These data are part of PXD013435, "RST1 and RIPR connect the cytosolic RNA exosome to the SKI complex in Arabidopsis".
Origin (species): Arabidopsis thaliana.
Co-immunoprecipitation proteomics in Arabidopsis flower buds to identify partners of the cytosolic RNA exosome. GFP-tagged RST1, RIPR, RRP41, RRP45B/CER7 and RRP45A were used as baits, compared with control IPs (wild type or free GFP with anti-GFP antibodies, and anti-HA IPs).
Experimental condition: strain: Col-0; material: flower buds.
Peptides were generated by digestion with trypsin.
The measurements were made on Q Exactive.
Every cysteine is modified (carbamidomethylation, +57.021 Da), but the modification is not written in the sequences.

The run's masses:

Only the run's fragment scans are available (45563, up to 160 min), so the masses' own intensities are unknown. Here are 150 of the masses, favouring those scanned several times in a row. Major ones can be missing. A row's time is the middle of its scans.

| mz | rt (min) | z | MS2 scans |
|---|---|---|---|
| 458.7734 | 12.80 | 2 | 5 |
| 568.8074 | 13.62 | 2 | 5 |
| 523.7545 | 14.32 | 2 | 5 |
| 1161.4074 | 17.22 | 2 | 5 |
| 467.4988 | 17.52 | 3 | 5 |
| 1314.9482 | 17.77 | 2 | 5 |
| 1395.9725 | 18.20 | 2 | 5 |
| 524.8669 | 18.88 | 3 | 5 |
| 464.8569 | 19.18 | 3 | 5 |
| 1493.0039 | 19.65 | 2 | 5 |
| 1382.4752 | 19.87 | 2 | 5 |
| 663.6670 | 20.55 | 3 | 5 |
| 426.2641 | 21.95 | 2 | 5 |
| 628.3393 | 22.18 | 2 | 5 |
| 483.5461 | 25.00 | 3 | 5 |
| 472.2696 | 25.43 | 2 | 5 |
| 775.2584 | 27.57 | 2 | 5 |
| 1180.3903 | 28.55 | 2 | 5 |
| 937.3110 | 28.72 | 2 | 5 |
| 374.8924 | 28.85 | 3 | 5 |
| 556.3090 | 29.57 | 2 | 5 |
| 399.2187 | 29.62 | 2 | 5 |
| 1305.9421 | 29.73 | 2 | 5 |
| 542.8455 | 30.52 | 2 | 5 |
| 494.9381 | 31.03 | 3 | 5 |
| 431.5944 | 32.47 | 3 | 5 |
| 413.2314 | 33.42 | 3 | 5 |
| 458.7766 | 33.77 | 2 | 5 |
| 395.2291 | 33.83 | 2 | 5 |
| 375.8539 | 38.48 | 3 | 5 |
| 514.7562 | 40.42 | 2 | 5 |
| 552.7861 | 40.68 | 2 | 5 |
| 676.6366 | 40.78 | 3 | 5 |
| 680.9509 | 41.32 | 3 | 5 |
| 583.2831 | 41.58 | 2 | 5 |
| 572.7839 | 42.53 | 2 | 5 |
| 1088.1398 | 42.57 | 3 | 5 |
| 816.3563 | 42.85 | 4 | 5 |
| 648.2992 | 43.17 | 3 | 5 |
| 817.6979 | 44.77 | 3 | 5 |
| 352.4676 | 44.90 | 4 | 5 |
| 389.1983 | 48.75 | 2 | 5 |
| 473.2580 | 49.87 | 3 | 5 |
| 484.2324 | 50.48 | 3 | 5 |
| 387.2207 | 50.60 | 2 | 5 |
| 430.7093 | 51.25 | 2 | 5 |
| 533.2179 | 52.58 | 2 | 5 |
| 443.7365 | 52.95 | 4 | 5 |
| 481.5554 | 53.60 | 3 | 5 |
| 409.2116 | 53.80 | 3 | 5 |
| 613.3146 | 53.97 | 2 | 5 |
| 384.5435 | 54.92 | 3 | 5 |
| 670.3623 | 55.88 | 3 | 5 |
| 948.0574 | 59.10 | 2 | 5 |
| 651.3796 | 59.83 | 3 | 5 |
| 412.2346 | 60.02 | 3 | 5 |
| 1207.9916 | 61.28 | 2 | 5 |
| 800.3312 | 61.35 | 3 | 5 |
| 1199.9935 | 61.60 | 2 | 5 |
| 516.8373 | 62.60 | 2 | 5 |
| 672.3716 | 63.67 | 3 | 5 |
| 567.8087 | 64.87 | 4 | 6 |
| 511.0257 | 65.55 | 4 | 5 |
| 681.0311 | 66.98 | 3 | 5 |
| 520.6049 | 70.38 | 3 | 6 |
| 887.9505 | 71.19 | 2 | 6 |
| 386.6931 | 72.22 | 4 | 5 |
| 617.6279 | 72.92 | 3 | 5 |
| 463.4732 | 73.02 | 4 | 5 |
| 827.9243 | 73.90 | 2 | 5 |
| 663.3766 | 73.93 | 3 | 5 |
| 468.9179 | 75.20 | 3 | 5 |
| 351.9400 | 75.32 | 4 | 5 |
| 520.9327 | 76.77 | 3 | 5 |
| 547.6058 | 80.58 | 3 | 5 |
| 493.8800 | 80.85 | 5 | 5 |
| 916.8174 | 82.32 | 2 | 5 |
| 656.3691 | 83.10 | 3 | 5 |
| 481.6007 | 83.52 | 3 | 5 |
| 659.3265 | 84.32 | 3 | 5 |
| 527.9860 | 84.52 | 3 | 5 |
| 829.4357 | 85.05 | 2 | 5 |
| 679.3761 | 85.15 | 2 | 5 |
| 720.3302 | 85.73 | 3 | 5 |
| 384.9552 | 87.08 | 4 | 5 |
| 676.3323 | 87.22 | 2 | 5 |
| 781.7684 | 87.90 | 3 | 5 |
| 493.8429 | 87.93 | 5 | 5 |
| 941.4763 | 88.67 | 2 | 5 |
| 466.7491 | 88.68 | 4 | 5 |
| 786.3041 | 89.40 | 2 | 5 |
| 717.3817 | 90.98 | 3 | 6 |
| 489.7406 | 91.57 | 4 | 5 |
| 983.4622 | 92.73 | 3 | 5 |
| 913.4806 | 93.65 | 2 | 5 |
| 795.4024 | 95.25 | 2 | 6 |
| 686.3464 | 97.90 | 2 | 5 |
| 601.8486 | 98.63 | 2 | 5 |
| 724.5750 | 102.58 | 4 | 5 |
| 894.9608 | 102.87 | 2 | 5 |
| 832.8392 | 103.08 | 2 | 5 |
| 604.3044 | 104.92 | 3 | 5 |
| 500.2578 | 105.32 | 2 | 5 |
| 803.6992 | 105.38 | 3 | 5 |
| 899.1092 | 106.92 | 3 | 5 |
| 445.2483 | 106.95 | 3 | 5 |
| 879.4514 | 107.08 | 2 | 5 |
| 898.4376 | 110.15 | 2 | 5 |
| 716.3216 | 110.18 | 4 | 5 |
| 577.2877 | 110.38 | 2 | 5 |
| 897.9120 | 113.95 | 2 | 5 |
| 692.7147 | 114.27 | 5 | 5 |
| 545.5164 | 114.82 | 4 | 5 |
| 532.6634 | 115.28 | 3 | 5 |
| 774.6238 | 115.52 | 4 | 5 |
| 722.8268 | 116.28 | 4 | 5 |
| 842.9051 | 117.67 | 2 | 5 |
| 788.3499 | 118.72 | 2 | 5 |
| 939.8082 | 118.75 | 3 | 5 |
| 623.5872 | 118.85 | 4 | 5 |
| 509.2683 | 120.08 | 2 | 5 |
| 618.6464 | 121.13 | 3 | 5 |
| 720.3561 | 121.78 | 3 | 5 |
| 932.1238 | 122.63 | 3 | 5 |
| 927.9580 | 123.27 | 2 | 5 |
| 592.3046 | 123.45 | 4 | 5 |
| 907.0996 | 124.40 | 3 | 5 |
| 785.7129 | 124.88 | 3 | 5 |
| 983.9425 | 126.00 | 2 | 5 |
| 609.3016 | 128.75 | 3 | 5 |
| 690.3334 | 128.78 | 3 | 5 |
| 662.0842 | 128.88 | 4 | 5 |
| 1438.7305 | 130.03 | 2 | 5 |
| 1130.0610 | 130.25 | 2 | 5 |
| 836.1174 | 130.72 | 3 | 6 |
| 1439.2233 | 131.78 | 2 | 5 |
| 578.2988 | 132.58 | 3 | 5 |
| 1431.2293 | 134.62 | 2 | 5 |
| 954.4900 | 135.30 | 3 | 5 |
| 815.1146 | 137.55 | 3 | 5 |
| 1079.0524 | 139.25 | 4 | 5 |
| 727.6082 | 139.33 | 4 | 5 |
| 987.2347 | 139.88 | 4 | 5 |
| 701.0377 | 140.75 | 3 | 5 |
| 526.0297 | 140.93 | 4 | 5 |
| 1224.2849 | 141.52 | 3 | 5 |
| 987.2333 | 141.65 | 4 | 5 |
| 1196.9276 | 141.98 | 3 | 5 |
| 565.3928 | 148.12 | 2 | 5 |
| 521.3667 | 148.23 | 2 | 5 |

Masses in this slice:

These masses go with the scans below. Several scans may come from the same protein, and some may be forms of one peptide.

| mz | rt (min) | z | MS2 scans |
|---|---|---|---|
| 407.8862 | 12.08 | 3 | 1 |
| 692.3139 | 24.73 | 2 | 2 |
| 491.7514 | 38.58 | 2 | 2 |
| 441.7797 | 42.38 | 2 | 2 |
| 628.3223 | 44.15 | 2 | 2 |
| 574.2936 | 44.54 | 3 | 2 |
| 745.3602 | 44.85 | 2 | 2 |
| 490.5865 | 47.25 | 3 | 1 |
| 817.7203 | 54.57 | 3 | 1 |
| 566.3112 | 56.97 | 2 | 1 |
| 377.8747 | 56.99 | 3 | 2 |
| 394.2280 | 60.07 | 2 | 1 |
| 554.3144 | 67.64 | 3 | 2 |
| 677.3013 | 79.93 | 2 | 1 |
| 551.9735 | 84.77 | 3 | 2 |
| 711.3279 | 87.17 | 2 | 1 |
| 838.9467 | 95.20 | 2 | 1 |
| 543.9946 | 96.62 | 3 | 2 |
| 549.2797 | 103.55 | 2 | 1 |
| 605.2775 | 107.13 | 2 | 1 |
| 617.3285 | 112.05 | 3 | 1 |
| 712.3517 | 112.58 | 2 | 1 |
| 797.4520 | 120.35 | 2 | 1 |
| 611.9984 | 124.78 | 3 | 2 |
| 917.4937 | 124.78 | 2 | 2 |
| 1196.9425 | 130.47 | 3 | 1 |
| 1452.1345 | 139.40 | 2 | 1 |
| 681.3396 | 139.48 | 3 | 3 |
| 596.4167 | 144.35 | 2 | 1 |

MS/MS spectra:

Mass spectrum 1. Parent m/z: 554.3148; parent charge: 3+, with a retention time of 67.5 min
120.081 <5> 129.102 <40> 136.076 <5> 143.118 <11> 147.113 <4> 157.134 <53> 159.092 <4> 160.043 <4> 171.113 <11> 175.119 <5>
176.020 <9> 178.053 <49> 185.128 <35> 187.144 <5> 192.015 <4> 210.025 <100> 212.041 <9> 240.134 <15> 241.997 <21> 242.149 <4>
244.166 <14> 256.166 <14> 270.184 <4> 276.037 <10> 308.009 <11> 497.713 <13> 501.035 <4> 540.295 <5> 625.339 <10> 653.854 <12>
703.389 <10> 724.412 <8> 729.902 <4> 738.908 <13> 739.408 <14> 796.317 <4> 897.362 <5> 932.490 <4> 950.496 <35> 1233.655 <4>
Ions assigned: 129.102 -> y1-H2O+, 147.113 -> y1+, 157.134 -> a2+, 185.128 -> b2+, 244.166 -> y2+, 256.166 -> b3+, 270.184 -> internal-AVV, 653.854 -> y11++, 703.389 -> y12++, 729.902 -> y13-H2O++, 738.908 -> y13++, 739.408 -> y13++ isotope, 932.490 -> y8-H2O+, 950.496 -> y8+
Best match: ALAVVEKPIEEHTPK
Chance of being right: 0.90
Alternatives: -
From: Remorin (DBP, O80837)

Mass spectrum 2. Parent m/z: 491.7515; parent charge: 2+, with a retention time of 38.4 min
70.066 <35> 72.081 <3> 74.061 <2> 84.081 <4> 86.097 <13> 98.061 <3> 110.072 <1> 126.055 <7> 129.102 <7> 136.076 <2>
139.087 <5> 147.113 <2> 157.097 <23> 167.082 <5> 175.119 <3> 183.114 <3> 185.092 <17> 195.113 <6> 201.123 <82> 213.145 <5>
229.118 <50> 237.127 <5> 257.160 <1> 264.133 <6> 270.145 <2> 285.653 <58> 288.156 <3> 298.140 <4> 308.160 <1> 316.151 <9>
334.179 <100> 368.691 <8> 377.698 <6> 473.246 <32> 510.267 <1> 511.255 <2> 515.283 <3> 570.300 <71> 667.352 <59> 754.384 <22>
Ions assigned: 70.066 -> imm P, 86.097 -> imm L/I, 157.097 -> internal-SP-CO, 167.082 -> internal-SP-H2O, 175.119 -> y1+, 185.092 -> internal-SP, 195.113 -> internal-PP, 201.123 -> a2+, 229.118 -> b2+, 237.127 -> y4++, 285.653 -> y5++, 288.156 -> a3+, 298.140 -> b3-H2O+, 316.151 -> b3+, 334.179 -> y6++, 368.691 -> y7-H2O++, 377.698 -> y7++, 473.246 -> y4+, 570.300 -> y5+, 667.352 -> y6+, 754.384 -> y7+
Best match: DLSPPPNSR
Chance of being right: 0.99
Alternatives: -
From: Protein CANDIDATE G-PROTEIN COUPLED RECEPTOR 7 (CAND7, F4JY11)

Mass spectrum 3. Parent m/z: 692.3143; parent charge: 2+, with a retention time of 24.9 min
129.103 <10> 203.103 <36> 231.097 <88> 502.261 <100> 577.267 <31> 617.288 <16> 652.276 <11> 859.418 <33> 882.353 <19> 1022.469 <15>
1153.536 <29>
Ions assigned: 129.103 -> y1-H2O+, 203.103 -> a2+, 231.097 -> b2+, 502.261 -> y5+, 577.267 -> y10++, 617.288 -> y6+, 859.418 -> y8+, 1153.536 -> y10+
Best match: TEMYNKDPNGSK
Chance of being right: 0.90
Alternatives: -
From: Protein CANDIDATE G-PROTEIN COUPLED RECEPTOR 7 (CAND7, F4JY11)

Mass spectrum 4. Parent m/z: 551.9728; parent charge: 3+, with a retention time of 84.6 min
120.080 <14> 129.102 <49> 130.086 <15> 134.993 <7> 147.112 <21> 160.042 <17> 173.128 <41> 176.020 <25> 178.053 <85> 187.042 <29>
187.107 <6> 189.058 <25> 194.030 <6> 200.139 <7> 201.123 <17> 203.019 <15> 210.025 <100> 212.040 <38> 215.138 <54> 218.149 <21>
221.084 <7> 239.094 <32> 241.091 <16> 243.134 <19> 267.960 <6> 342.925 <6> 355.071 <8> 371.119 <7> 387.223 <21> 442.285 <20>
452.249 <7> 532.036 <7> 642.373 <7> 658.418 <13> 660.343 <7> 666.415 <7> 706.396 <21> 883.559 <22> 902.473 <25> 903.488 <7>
Ions assigned: 129.102 -> y1-H2O+, 130.086 -> y1-NH3+, 147.112 -> y1+, 200.139 -> y2-H2O+, 201.123 -> y2-NH3+, 215.138 -> a2+, 218.149 -> y2+, 243.134 -> b2+, 442.285 -> y8++, 658.418 -> y6+, 660.343 -> b12-H2O++, 666.415 -> internal-PKEVIV, 706.396 -> y13++, 883.559 -> y8+
Best match: LEEGNLDPKEVIVAK
Chance of being right: 0.90
Alternatives: -
From: Valine--tRNA ligase, mitochondrial 1 (TWN2, P93736)

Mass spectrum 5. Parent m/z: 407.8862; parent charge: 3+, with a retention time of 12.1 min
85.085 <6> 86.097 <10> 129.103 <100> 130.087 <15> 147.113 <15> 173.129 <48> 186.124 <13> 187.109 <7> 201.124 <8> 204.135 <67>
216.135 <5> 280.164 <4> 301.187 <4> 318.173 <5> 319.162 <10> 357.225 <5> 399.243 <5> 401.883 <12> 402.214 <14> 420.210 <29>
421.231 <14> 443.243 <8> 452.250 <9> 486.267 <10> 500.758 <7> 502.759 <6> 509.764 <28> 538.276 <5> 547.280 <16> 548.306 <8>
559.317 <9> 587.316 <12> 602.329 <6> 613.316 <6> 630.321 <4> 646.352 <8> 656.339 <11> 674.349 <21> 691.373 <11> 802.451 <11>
Ions assigned: 86.097 -> imm L/I, 129.103 -> y1-H2O+, 130.087 -> y1-NH3+, 147.113 -> y1+, 173.129 -> a2+, 186.124 -> y2-H2O+, 187.109 -> y2-NH3+, 201.124 -> b2+, 204.135 -> y2+, 216.135 -> internal-SK, 318.173 -> y6++, 319.162 -> y3+, 357.225 -> b3+, 401.883 -> parent-H2O+++, 402.214 -> parent-NH3+++, 420.210 -> y4+, 443.243 -> b8-H2O++, 452.250 -> b8++, 486.267 -> b4+, 500.758 -> b9-H2O++, 502.759 -> y9-NH3++, 509.764 -> b9++, 538.276 -> b10++, 548.306 -> y5+, 587.316 -> b5+, 646.352 -> a6+, 656.339 -> b6-H2O+, 674.349 -> b6+, 802.451 -> b7+
Best match: SLRETSKTDGK
Chance of being right: 0.99
Alternatives: -
From: Protein CANDIDATE G-PROTEIN COUPLED RECEPTOR 7 (CAND7, F4JY11)

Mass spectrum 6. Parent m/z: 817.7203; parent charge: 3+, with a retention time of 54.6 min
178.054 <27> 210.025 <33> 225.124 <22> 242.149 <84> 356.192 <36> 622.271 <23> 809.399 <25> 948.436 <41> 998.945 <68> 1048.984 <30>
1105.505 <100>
Ions assigned: 225.124 -> b2-NH3+, 242.149 -> b2+, 356.192 -> b3+, 622.271 -> y6+, 948.436 -> y20++, 998.945 -> y21++, 1105.505 -> y23++
Best match: LQNVTSAEDGSGPSKSTAVDDSASK
Chance of being right: 0.60
Alternatives: -
From: hypothetical protein (At5g39590, A0A178UH81), if the peptide is right

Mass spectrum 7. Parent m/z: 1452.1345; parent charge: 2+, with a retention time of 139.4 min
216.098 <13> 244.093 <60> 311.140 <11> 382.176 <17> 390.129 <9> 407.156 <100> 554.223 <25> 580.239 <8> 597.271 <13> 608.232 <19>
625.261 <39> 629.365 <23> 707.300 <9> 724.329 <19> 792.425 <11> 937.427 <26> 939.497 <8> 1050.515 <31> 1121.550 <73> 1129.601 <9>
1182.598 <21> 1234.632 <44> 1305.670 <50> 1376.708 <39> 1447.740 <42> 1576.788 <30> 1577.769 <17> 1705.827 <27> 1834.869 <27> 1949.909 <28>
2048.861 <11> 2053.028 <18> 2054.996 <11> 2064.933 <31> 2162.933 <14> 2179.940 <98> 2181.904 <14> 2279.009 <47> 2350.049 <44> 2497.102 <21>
Ions assigned: 216.098 -> a2+, 244.093 -> b2+, 311.140 -> internal-YF, 382.176 -> internal-YFA, 390.129 -> b3-NH3+, 407.156 -> b3+, 554.223 -> b4+, 597.271 -> a5+, 608.232 -> b5-NH3+, 625.261 -> b5+, 707.300 -> b6-NH3+, 724.329 -> b6+, 937.427 -> y7+, 1050.515 -> y8+, 1121.550 -> y9+, 1234.632 -> y10+, 1305.670 -> y11+, 1376.708 -> y12+, 1447.740 -> y13+, 1576.788 -> y14+, 1705.827 -> y15+, 1834.869 -> y16+, 1949.909 -> y17+, 2064.933 -> y18+, 2162.933 -> y19-NH3+, 2179.940 -> y19+, 2279.009 -> y20+, 2350.049 -> y21+, 2497.102 -> y22+
Best match: NEYFAVDDDEEEAAALALRDEEFEL
Chance of being right: 0.99
Alternatives: -
From: Protein CANDIDATE G-PROTEIN COUPLED RECEPTOR 7 (CAND7, F4JY11)

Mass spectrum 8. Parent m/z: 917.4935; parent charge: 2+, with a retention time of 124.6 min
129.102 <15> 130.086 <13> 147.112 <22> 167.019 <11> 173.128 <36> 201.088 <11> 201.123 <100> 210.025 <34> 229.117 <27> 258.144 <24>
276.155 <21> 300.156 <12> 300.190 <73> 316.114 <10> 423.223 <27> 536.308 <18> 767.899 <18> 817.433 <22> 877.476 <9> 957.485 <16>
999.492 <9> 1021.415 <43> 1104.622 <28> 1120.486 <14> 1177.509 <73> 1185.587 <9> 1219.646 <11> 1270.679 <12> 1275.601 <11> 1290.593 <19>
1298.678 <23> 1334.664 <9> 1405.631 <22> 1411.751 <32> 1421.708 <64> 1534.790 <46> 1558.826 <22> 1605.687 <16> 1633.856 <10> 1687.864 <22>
Ions assigned: 129.102 -> y1-H2O+, 130.086 -> y1-NH3+, 147.112 -> y1+, 173.128 -> a2+, 201.123 -> b2+, 258.144 -> y2-H2O+, 276.155 -> y2+, 300.190 -> b3+, 423.223 -> y3+, 536.308 -> y4+, 767.899 -> y13++, 817.433 -> y14++, 877.476 -> y7+, 1104.622 -> y9+, 1185.587 -> b11+, 1219.646 -> y10+, 1270.679 -> a12+, 1298.678 -> b12+, 1334.664 -> y11+, 1411.751 -> b13+, 1421.708 -> y12+, 1534.790 -> y13+, 1558.826 -> b14+, 1633.856 -> y14+, 1687.864 -> b15+
Best match: SLVISDDARPMILFEK
Chance of being right: 0.99
Alternatives: -
From: Protein CANDIDATE G-PROTEIN COUPLED RECEPTOR 7 (CAND7, F4JY11)

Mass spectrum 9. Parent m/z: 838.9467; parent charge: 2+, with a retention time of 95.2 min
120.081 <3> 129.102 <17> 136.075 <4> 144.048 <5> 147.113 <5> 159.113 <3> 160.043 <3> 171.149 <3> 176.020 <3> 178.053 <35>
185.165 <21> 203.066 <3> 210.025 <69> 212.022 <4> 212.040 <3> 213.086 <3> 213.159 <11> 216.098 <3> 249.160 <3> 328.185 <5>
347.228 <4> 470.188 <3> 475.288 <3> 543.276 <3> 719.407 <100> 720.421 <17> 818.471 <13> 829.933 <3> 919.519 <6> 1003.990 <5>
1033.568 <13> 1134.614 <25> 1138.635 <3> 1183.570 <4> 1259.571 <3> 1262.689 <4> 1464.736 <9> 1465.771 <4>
Ions assigned: 120.081 -> imm F, 129.102 -> y1-H2O+, 147.113 -> y1+, 185.165 -> a2+, 203.066 -> internal-DS, 213.159 -> b2+, 216.098 -> internal-SQ, 328.185 -> b3+, 347.228 -> y3+, 475.288 -> y4+, 543.276 -> b5+, 719.407 -> y6+, 818.471 -> y7+, 829.933 -> parent-H2O++, 919.519 -> y8+, 1033.568 -> y9+, 1134.614 -> y10+, 1464.736 -> y13+
Best match: LVDSQTNTVPFQSLK
Chance of being right: 0.99
Alternatives: -
From: hypothetical protein (At5g39590, A0A178UH81)

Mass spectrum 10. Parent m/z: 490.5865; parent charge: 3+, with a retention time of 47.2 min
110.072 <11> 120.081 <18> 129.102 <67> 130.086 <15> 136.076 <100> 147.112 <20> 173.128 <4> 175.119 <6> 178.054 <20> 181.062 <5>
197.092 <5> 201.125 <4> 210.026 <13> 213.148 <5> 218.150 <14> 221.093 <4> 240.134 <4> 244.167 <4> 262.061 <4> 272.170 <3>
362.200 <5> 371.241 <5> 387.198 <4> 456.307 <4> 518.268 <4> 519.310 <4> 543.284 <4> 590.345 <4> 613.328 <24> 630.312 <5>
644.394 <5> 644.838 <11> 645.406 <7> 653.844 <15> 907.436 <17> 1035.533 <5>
Ions assigned: 129.102 -> y1-H2O+, 130.086 -> y1-NH3+, 136.076 -> imm Y, 147.112 -> y1+, 201.125 -> y2-NH3+, 218.150 -> y2+, 221.093 -> b2+, 518.268 -> y10++, 519.310 -> y5+, 590.345 -> y6+, 644.838 -> y13-H2O++, 653.844 -> y13++, 907.436 -> y9+, 1035.533 -> y10+
Best match: YGTLKSDDATTVAK
Chance of being right: 0.99
Alternatives: -
From: WPP domain-containing protein 2 (WPP2, Q9C500)

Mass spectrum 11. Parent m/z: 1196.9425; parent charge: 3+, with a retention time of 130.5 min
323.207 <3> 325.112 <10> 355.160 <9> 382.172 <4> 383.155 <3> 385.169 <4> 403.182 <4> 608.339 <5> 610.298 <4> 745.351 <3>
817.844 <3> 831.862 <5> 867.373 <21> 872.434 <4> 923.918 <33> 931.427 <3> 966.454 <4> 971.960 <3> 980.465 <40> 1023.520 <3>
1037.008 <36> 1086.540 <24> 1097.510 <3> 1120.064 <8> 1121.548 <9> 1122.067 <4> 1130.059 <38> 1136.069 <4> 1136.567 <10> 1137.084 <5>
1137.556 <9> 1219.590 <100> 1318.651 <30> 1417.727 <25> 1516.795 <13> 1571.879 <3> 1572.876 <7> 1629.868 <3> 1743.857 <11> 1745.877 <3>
Ions assigned: 610.298 -> y12++, 831.862 -> b15++, 867.373 -> b16++, 923.918 -> b17++, 971.960 -> b18-NH3++, 980.465 -> b18++, 1037.008 -> b19++, 1086.540 -> b20++, 1136.069 -> b21++, 1136.567 -> b21++ isotope, 1219.590 -> y12+, 1318.651 -> y13+, 1417.727 -> y14+, 1516.795 -> y15+, 1629.868 -> y16+
Best match: IVDDSMIGEHAQHNDAILLVVVPASQASEISSSR
Chance of being right: 0.90
Alternatives: -
From: Dynamin-2B (DRP2B, Q9LQ55)

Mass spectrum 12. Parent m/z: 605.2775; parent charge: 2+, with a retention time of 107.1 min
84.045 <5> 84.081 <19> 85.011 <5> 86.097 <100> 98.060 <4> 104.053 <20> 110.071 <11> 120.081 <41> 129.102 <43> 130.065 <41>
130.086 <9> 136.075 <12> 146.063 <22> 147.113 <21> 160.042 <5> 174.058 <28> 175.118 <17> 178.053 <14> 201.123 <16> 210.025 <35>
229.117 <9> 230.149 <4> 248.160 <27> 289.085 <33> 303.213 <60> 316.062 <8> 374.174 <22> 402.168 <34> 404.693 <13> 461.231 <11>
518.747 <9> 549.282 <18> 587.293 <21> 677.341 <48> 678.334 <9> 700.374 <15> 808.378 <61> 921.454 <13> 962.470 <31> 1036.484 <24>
Ions assigned: 84.045 -> imm Q-NH3, 84.081 -> imm K-NH3, 86.097 -> imm L/I, 104.053 -> imm M, 146.063 -> a1+, 174.058 -> b1+, 175.118 -> y1+, 201.123 -> internal-DL-CO, 229.117 -> internal-DL, 289.085 -> b2+, 303.213 -> y2+, 374.174 -> a3+, 402.168 -> b3+, 404.693 -> y6++, 461.231 -> y7++, 518.747 -> y8++, 549.282 -> y4+, 677.341 -> y5+, 808.378 -> y6+, 921.454 -> y7+, 1036.484 -> y8+
Best match: [Acetyl]-MDLMQMDKR
Chance of being right: 0.99
Alternatives: -
From: Plant intracellular Ras-group-related LRR protein 4 (PIRL4, Q9SVW8)

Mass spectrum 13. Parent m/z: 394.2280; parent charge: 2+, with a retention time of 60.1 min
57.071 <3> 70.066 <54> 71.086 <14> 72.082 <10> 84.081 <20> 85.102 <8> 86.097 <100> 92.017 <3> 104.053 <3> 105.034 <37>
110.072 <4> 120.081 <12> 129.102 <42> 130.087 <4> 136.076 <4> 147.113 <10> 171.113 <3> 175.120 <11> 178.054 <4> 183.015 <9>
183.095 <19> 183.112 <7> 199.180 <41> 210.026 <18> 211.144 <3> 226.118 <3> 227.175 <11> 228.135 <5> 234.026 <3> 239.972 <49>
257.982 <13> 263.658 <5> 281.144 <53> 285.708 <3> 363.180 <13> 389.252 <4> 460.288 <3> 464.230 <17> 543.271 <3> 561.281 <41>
Ions assigned: 70.066 -> imm P, 86.097 -> imm L/I, 104.053 -> imm M, 175.120 -> y1+, 199.180 -> a2+, 211.144 -> internal-LP, 227.175 -> b2+, 281.144 -> y5++, 363.180 -> y3+, 464.230 -> y4+, 543.271 -> y5-H2O+, 561.281 -> y5+
Best match: LLPTGMR
Chance of being right: 0.65
Alternatives: -
From: CRS1 / YhbY (CRM) domain-containing protein (EMB1865, Q9LS51), if the peptide is right

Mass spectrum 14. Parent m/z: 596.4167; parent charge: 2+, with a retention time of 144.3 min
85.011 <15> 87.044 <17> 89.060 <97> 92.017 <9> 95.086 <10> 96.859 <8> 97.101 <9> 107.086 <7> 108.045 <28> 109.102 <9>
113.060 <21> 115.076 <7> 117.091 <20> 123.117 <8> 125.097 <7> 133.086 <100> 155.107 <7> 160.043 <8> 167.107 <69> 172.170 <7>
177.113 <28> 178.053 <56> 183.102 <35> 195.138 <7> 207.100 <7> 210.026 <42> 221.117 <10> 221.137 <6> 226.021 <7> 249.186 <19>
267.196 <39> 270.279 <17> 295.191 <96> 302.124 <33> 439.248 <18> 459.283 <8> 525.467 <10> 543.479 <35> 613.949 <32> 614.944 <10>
Ions assigned: no assignments
Best match: unassigned

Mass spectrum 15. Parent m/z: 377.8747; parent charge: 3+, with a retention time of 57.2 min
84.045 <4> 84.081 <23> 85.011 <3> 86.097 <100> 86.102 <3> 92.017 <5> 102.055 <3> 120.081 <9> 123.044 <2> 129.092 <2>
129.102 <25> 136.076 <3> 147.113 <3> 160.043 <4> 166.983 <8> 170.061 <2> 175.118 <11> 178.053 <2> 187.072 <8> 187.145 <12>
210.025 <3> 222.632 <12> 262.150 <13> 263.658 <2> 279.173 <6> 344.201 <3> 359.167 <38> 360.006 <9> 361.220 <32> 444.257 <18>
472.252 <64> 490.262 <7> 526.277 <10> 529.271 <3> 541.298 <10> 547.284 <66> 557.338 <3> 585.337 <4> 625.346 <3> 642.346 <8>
Ions assigned: 84.045 -> imm E-H2O, 86.097 -> imm L/I, 102.055 -> imm E, 175.118 -> y1+, 187.072 -> internal-GE, 262.150 -> y2+, 359.167 -> b3+, 361.220 -> y3+, 444.257 -> a4+, 472.252 -> b4+, 490.262 -> y4+, 529.271 -> y5-H2O+, 547.284 -> y5+, 557.338 -> a5+, 585.337 -> b5+
Best match: SRDIIGEVSR
Chance of being right: 0.99
Alternatives: -
From: Probable beta-1,3-galactosyltransferase 8 (B3GALT8, Q9C809)

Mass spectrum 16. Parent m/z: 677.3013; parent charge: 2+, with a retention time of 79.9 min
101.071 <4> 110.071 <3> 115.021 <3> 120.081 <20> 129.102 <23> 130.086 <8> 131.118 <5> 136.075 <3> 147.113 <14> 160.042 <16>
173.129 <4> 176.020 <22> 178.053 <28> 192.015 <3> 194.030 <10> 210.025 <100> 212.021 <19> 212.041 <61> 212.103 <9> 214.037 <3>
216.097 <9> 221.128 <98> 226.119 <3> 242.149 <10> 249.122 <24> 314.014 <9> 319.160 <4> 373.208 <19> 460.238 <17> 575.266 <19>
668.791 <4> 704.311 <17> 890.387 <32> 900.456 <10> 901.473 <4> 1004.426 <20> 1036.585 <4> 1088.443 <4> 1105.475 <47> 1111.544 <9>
Ions assigned: 120.081 -> imm F, 129.102 -> y1-H2O+, 130.086 -> y1-NH3+, 147.113 -> y1+, 216.097 -> internal-TN, 221.128 -> a2+, 249.122 -> b2+, 373.208 -> y3+, 460.238 -> y4+, 575.266 -> y5+, 668.791 -> parent-NH3++, 704.311 -> y6+, 890.387 -> y7+, 1004.426 -> y8+, 1088.443 -> y9-NH3+, 1105.475 -> y9+
Best match: TFTNWEDSPEK
Chance of being right: 0.99
Alternatives: -
From: hypothetical protein (At5g39590, A0A178UH81)

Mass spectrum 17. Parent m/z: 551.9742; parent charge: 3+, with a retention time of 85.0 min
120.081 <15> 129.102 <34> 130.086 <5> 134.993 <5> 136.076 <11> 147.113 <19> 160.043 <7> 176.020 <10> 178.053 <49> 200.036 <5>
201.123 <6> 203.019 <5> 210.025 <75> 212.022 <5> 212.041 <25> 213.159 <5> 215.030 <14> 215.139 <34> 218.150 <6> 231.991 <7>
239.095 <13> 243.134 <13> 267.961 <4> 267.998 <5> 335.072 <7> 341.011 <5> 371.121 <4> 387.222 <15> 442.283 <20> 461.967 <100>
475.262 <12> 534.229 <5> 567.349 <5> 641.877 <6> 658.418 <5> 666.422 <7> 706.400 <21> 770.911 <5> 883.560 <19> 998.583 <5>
The same precursor as scan 4 and at about the same time. The peaks in common include scan 4's b2+, y1+, y2+, y6+, y8+, y8++ and y13++.
Ions assigned: 129.102 -> y1-H2O+, 130.086 -> y1-NH3+, 147.113 -> y1+, 201.123 -> y2-NH3+, 215.139 -> a2+, 218.150 -> y2+, 243.134 -> b2+, 442.283 -> y8++, 567.349 -> internal-PKEVI, 641.877 -> y12++, 658.418 -> y6+, 666.422 -> internal-PKEVIV, 706.400 -> y13++, 770.911 -> y14++, 883.560 -> y8+, 998.583 -> y9+
Best match: LEEGNLDPKEVIVAK
Chance of being right: 0.99
Alternatives: -
From: Valine--tRNA ligase, mitochondrial 1 (TWN2, P93736)

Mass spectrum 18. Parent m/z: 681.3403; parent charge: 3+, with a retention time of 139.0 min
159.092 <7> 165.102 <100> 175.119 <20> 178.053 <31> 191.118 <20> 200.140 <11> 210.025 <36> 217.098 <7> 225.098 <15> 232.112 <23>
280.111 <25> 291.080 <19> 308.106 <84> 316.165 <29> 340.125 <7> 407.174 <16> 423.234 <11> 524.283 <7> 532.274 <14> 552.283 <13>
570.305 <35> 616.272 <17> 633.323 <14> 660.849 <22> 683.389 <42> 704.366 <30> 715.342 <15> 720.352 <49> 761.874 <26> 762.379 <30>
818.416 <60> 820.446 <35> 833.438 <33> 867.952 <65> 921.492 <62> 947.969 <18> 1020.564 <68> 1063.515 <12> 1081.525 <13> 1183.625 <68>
Ions assigned: 175.119 -> y1+, 225.098 -> internal-SH, 280.111 -> a2+, 308.106 -> b2+, 340.125 -> internal-DSH, 407.174 -> b3+, 423.234 -> y3+, 570.305 -> y4+, 660.849 -> y10++, 683.389 -> y5+, 704.366 -> y11++, 761.874 -> y12++, 762.379 -> y12++ isotope, 818.416 -> y13++, 820.446 -> y6+, 867.952 -> y14++, 921.492 -> y7+, 947.969 -> y15++, 1020.564 -> y8+, 1183.625 -> y9+
Best match: FCVLDSHYVTHLFTFR
Chance of being right: 0.99
Alternatives: -
From: Protein CANDIDATE G-PROTEIN COUPLED RECEPTOR 7 (CAND7, F4JY11)

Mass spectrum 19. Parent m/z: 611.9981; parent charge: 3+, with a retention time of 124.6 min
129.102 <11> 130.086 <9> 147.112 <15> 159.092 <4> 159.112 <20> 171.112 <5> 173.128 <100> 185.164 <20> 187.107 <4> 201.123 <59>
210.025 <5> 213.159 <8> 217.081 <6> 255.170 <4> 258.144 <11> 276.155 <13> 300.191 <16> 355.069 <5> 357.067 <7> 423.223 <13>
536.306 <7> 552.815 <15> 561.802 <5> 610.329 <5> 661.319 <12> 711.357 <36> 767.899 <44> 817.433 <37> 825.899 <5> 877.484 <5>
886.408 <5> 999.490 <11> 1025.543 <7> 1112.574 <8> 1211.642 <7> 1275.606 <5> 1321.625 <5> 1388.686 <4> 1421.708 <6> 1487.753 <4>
Same neutral mass as scan 8, at another charge and at about the same time. Recurring here: that scan's y1+, y2+, y3+, y4+, y7+, y12+, y13++ and y14++.
Ions assigned: 129.102 -> y1-H2O+, 130.086 -> y1-NH3+, 147.112 -> y1+, 173.128 -> a2+, 185.164 -> internal-LV-CO, 201.123 -> b2+, 213.159 -> internal-LV, 258.144 -> y2-H2O+, 276.155 -> y2+, 300.191 -> b3+, 423.223 -> y3+, 536.306 -> y4+, 552.815 -> y9++, 610.329 -> y10++, 711.357 -> y12++, 767.899 -> y13++, 817.433 -> y14++, 877.484 -> y7+, 1421.708 -> y12+
Best match: SLVISDDARPMILFEK
Chance of being right: 0.99
Alternatives: -
From: Protein CANDIDATE G-PROTEIN COUPLED RECEPTOR 7 (CAND7, F4JY11)

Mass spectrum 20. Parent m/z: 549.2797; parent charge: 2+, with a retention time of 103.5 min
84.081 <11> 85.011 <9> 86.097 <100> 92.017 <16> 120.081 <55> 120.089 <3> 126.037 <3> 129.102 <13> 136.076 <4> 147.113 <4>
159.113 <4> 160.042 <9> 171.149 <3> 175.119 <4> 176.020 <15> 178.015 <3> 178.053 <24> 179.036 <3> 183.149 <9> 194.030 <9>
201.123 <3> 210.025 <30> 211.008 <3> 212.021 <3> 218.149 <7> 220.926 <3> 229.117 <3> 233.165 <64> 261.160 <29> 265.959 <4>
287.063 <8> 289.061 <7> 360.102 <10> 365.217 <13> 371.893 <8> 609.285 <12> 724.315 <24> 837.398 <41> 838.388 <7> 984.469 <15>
Ions assigned: 84.081 -> imm K-NH3, 86.097 -> imm L/I, 120.081 -> imm F, 129.102 -> y1-H2O+, 147.113 -> y1+, 201.123 -> y2-NH3+, 218.149 -> y2+, 229.117 -> internal-ID, 233.165 -> a2+, 261.160 -> b2+, 360.102 -> internal-DED, 365.217 -> y3+, 609.285 -> y5+, 724.315 -> y6+, 837.398 -> y7+, 984.469 -> y8+
Best match: IFIDEDFAK
Chance of being right: 0.99
Alternatives: -
From: hypothetical protein (At5g39590, A0A178UH81)

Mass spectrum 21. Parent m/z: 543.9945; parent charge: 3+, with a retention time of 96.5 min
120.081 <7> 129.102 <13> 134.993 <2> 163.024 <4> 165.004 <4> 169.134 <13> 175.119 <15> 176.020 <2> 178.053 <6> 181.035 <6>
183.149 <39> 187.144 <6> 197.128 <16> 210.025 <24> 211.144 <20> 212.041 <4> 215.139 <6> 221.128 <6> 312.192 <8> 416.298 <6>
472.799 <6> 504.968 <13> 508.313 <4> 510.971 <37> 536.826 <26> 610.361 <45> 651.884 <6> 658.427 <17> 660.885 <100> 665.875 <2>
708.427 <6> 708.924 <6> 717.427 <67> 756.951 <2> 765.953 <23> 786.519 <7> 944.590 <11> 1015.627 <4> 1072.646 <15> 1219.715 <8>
Ions assigned: 129.102 -> y1-H2O+, 169.134 -> a2+, 197.128 -> b2+, 510.971 -> y14+++, 651.884 -> y12-H2O++, 660.885 -> y12++, 708.427 -> y13-H2O++, 708.924 -> y13-NH3++, 717.427 -> y13++, 756.951 -> y14-H2O++, 765.953 -> y14++
Best match: VPLPQKPQKSVPSPK
Chance of being right: 0.60
Alternatives: -
From: Uncharacterized protein (C24_LOCUS3855, A0A5S9WK79), if the peptide is right

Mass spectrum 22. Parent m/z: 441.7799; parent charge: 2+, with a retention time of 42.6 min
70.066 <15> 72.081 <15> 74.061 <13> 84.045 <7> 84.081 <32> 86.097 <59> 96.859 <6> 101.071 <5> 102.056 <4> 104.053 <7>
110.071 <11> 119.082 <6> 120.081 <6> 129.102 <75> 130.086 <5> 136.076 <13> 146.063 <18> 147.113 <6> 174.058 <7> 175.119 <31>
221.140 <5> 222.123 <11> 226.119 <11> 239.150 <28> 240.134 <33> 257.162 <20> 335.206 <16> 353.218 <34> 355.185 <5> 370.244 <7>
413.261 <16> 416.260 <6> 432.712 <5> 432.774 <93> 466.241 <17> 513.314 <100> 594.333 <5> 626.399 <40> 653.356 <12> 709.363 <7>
Ions assigned: 70.066 -> imm P, 84.045 -> imm Q-NH3, 84.081 -> imm K-NH3, 86.097 -> imm L/I, 101.071 -> a1+, 175.119 -> y1+, 226.119 -> internal-PQ, 239.150 -> b2-H2O+, 240.134 -> b2-NH3+, 257.162 -> b2+, 353.218 -> b3-NH3+, 370.244 -> b3+, 416.260 -> y3+, 432.774 -> parent-H2O++, 513.314 -> y4+, 626.399 -> y5+
Best match: QKLPQIR
Chance of being right: 0.55
Alternatives: -

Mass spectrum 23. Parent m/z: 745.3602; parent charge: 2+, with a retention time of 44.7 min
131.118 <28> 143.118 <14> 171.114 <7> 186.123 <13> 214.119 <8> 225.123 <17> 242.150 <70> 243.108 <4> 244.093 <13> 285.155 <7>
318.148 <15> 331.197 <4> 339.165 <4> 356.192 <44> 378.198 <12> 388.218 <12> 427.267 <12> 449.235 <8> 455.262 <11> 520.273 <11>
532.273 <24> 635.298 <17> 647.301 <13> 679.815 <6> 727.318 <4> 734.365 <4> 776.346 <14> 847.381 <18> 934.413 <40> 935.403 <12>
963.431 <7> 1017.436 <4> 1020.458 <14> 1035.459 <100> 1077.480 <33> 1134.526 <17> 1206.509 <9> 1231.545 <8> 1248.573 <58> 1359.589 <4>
Ions assigned: 186.123 -> internal-NV-CO, 214.119 -> internal-NV, 225.123 -> b2-NH3+, 242.150 -> b2+, 243.108 -> internal-QN, 331.197 -> y3+, 339.165 -> b3-NH3+, 356.192 -> b3+, 388.218 -> y4+, 427.267 -> a4+, 455.262 -> b4+, 532.273 -> y6+, 647.301 -> y7+, 679.815 -> y14-H2O++, 776.346 -> y8+, 847.381 -> y9+, 934.413 -> y10+, 1035.459 -> y11+, 1134.526 -> y12+, 1231.545 -> y13-NH3+, 1248.573 -> y13+, 1359.589 -> y14-NH3+
Best match: LQNVTSAEDGSGPSK
Chance of being right: 0.99
Alternatives: -
From: hypothetical protein (At5g39590, A0A178UH81)
Likely co-fragmented peptide: GLNEGGDNVDAASSGK/2 at m/z 745.84, with 171.114 -> b2+, 285.155 -> b3+, 378.198 -> y4+, 449.235 -> y5+, 520.273 -> y6+, 635.298 -> y7+, 734.365 -> y8+, 1020.458 -> y11+, 1077.480 -> y12+

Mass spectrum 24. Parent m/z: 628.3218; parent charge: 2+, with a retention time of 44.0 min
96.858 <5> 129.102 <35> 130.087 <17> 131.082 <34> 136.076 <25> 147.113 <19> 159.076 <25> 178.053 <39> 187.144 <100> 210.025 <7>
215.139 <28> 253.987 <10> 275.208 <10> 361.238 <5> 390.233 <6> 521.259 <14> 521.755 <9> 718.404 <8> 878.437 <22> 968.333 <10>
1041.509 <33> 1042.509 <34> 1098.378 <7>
Ions assigned: 129.102 -> y1-H2O+, 130.087 -> y1-NH3+, 136.076 -> imm Y, 147.113 -> y1+, 187.144 -> a2+, 215.139 -> b2+, 275.208 -> y2+, 390.233 -> y3+, 521.259 -> y8++, 718.404 -> y6+, 878.437 -> y7+, 1041.509 -> y8+, 1042.509 -> y8+ isotope
Best match: TIYCTNIDKK
Chance of being right: 0.99
Alternatives: -
From: Polyadenylate-binding protein-interacting protein 11 (CID11, Q9LPI5) (or a close relative)

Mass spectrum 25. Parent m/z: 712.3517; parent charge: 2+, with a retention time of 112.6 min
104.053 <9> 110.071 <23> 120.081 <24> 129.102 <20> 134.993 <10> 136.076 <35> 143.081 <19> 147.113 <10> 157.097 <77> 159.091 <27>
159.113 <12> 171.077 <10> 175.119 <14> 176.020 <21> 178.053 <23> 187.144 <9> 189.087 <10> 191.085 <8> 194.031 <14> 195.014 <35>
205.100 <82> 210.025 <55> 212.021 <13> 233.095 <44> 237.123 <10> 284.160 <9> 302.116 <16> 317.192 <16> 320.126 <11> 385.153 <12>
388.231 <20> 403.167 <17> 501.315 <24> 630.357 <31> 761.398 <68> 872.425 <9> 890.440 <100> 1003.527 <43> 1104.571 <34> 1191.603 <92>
Ions assigned: 104.053 -> imm M, 143.081 -> internal-AA, 171.077 -> internal-ST-H2O, 175.119 -> y1+, 189.087 -> internal-ST, 205.100 -> a2+, 233.095 -> b2+, 302.116 -> b3-H2O+, 317.192 -> y3+, 320.126 -> b3+, 388.231 -> y4+, 403.167 -> b4-H2O+, 501.315 -> y5+, 630.357 -> y6+, 761.398 -> y7+, 872.425 -> y8-H2O+, 890.440 -> y8+, 1003.527 -> y9+, 1104.571 -> y10+, 1191.603 -> y11+
Best match: TMSTLEMELAAAR
Chance of being right: 0.99
Alternatives: -
From: Probable beta-1,3-galactosyltransferase 8 (B3GALT8, Q9C809)

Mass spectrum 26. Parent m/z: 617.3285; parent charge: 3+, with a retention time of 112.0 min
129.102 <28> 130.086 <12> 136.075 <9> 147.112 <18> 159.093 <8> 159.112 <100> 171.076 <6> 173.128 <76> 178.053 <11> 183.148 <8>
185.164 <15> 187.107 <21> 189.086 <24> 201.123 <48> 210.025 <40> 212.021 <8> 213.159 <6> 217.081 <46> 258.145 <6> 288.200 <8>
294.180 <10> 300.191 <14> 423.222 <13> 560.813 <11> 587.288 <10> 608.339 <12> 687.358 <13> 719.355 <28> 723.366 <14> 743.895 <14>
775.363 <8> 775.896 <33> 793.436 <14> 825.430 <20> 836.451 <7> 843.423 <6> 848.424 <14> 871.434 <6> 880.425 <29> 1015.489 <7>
Against scan 19, the neutral mass is about 15.99 Da heavier. Shared peaks include that scan's b2+, b3+, y1+ and y3+. Moved by the same mass, divided by the ion's charge: scan 19's y9++ to 560.813, y12++ to 719.355, y13++ to 775.896, y14++ to 825.430.
Ions assigned: 129.102 -> y1-H2O+, 130.086 -> y1-NH3+, 147.112 -> y1+, 173.128 -> a2+, 201.123 -> b2+, 258.145 -> y2-H2O+, 300.191 -> b3+, 423.222 -> y3+, 560.813 -> y9++, 687.358 -> y12-CH4SO++, 719.355 -> y12++, 743.895 -> y13-CH4SO++, 775.896 -> y13++, 793.436 -> y14-CH4SO++, 825.430 -> y14++, 843.423 -> b15-H2O++
Best match: SLVISDDARPM[Oxidation]ILFEK
Chance of being right: 0.90
Alternatives: -
From: Protein CANDIDATE G-PROTEIN COUPLED RECEPTOR 7 (CAND7, F4JY11)

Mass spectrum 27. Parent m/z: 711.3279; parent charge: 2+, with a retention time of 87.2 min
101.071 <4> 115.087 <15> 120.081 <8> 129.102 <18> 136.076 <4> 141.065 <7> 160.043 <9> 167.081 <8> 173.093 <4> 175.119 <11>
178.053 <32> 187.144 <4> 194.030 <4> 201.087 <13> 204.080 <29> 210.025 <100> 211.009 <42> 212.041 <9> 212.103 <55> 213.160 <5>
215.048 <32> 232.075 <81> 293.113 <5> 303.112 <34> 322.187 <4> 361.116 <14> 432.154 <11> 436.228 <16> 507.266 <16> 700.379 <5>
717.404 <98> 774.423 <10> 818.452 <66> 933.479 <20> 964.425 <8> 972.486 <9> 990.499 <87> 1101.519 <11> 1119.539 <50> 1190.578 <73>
Ions assigned: 120.081 -> imm F, 173.093 -> internal-AE-CO, 175.119 -> y1+, 201.087 -> internal-AE, 204.080 -> a2+, 232.075 -> b2+, 303.112 -> b3+, 322.187 -> y2+, 361.116 -> internal-CAE, 432.154 -> b4+, 436.228 -> y3+, 507.266 -> y4+, 700.379 -> y6-NH3+, 717.404 -> y6+, 818.452 -> y7+, 933.479 -> y8+, 972.486 -> y9-H2O+, 990.499 -> y9+, 1119.539 -> y10+, 1190.578 -> y11+
Best match: ACAEGDTPLANFR
Chance of being right: 0.99
Alternatives: -
From: Probable beta-1,3-galactosyltransferase 8 (B3GALT8, Q9C809)

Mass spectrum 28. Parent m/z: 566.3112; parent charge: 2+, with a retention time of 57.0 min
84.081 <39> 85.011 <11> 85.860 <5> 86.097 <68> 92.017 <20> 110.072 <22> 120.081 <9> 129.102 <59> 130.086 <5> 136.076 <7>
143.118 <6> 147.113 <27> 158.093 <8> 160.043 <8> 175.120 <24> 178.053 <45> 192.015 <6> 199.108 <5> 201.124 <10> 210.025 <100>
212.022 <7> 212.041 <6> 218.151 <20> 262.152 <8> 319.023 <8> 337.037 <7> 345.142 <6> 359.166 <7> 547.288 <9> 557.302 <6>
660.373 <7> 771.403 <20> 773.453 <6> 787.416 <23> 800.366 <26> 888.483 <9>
Same neutral mass as scan 15, in a different charge state and at about the same time. The peaks in common include scan 15's b3+, y1+, y2+ and y5+.
Ions assigned: 86.097 -> imm L/I, 158.093 -> y1-NH3+, 175.120 -> y1+, 262.152 -> y2+, 359.166 -> b3+, 547.288 -> y5+, 557.302 -> parent-H2O++, 660.373 -> y6+, 771.403 -> b7+, 773.453 -> y7+, 888.483 -> y8+
Best match: SRDIIGEVSR
Chance of being right: 0.99
Alternatives: -
From: Probable beta-1,3-galactosyltransferase 8 (B3GALT8, Q9C809)

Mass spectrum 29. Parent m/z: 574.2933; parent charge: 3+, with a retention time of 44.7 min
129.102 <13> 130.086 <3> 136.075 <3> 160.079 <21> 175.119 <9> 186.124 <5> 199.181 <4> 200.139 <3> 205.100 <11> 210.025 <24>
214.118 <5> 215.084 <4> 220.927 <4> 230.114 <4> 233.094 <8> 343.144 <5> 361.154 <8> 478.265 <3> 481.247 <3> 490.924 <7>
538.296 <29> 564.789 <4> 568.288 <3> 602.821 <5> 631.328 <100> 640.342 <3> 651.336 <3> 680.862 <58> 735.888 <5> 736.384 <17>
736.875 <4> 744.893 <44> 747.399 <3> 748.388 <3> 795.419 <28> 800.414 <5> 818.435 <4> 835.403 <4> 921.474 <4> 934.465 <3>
Ions assigned: 175.119 -> y1+, 205.100 -> a2+, 215.084 -> b2-H2O+, 230.114 -> internal-TQ, 233.094 -> b2+, 343.144 -> b3-H2O+, 361.154 -> b3+, 478.265 -> y4+, 538.296 -> y10++, 568.288 -> parent-H2O+++, 602.821 -> y11++, 631.328 -> y12++, 680.862 -> y13++, 735.888 -> y14-H2O++, 736.384 -> y14-NH3++, 744.893 -> y14++, 747.399 -> y7+, 795.419 -> y15++, 818.435 -> y8+
Best match: MTQVGETRAPTATTTR
Chance of being right: 0.99
Alternatives: -
From: Transmembrane protein, (DUF1191) (Q8L9G2)

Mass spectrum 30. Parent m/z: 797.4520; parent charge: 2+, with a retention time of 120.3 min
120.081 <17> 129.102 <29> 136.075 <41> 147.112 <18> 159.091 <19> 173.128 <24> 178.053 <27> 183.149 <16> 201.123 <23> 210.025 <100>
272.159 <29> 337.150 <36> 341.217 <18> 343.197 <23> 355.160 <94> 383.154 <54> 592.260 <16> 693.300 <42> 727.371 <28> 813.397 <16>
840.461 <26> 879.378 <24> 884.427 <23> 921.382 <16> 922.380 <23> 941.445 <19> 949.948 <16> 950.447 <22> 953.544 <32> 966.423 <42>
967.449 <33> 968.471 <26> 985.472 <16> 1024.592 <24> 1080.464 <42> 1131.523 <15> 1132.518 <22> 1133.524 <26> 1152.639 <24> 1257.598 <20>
Ions assigned: 129.102 -> y1-H2O+, 147.112 -> y1+, 173.128 -> a2+, 201.123 -> b2+, 272.159 -> b3+, 341.217 -> y3+, 343.197 -> b4+, 727.371 -> y7+, 840.461 -> y8+, 953.544 -> y9+, 1024.592 -> y10+, 1152.639 -> y11+
Best match: SLAAVQALLSNQGPPK
Chance of being right: 0.99
Alternatives: -
From: Dynamin-2B (DRP2B, Q9LQ55)

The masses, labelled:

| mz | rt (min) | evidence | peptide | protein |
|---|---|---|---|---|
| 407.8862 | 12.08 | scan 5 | SLRETSKTDGK | CAND7 |
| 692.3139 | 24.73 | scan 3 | TEMYNKDPNGSK | CAND7 |
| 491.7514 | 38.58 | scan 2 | DLSPPPNSR | CAND7 |
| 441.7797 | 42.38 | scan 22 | QKLPQIR (uncertain) | - |
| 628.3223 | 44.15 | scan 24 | TIYCTNIDKK | CID11 (or a close relative) |
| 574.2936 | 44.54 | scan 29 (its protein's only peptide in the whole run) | MTQVGETRAPTATTTR | Transmembrane protein, (DUF1191) (Q8L9G2) (rests on one peptide) |
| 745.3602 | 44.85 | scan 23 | LQNVTSAEDGSGPSK | hypothetical protein (A0A178UH81) |
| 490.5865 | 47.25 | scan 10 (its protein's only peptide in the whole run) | YGTLKSDDATTVAK | WPP2 (rests on one peptide) |
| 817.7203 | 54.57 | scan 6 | LQNVTSAEDGSGPSKSTAVDDSASK (uncertain) | hypothetical protein (A0A178UH81), if the peptide is right |
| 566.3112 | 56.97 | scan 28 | SRDIIGEVSR | B3GALT8 |
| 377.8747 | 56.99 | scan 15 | SRDIIGEVSR | B3GALT8 |
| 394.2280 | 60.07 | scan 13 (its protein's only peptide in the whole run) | LLPTGMR (uncertain) | CRS1 / YhbY (CRM) domain-containing protein (Q9LS51), if the peptide is right (rests on one peptide) |
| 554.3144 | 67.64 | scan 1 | ALAVVEKPIEEHTPK | DBP |
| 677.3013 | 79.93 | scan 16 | TFTNWEDSPEK | hypothetical protein (A0A178UH81) |
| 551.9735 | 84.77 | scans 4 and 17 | LEEGNLDPKEVIVAK | TWN2 |
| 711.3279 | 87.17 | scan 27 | ACAEGDTPLANFR | B3GALT8 |
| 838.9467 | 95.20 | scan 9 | LVDSQTNTVPFQSLK | hypothetical protein (A0A178UH81) |
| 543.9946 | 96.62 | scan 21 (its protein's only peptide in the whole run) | VPLPQKPQKSVPSPK (uncertain) | Uncharacterized protein (A0A5S9WK79), if the peptide is right (rests on one peptide) |
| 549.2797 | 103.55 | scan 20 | IFIDEDFAK | hypothetical protein (A0A178UH81) |
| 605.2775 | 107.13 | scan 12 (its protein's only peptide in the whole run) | [Acetyl]-MDLMQMDKR | PIRL4 (rests on one peptide) |
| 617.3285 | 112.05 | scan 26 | SLVISDDARPM[Oxidation]ILFEK | CAND7 |
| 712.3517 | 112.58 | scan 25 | TMSTLEMELAAAR | B3GALT8 |
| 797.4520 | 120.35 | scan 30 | SLAAVQALLSNQGPPK | DRP2B |
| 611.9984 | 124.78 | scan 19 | SLVISDDARPMILFEK | CAND7 |
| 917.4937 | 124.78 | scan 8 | SLVISDDARPMILFEK | CAND7 |
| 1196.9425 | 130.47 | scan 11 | IVDDSMIGEHAQHNDAILLVVVPASQASEISSSR | DRP2B |
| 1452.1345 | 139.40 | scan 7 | NEYFAVDDDEEEAAALALRDEEFEL | CAND7 |
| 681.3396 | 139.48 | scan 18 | FCVLDSHYVTHLFTFR | CAND7 |
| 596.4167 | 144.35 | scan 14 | not assigned | - |

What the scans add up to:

- Scans 2, 3, 5, 7, 8, 18, 19 and 26: 6 peptides of Protein CANDIDATE G-PROTEIN COUPLED RECEPTOR 7 (CAND7, F4JY11). These scans cover residues 28-43, 98-122, 154-165, 337-347 and 416-440 of its 440 residues.
- Scans 9, 16, 20 and 23: 4 peptides of hypothetical protein (At5g39590, A0A178UH81). These scans cover residues 38-52, 252-266, 439-447 and 515-525 of its 542 residues. Scan 6 may belong here too.
- Scans 11 and 30: 2 peptides of Dynamin-2B (DRP2B, Q9LQ55). These scans cover residues 151-184 and 215-230 of its 920 residues.
- Scans 15, 25, 27 and 28: 3 peptides of Probable beta-1,3-galactosyltransferase 8 (B3GALT8, Q9C809). These scans cover residues 69-78, 89-101 and 380-392 of its 395 residues.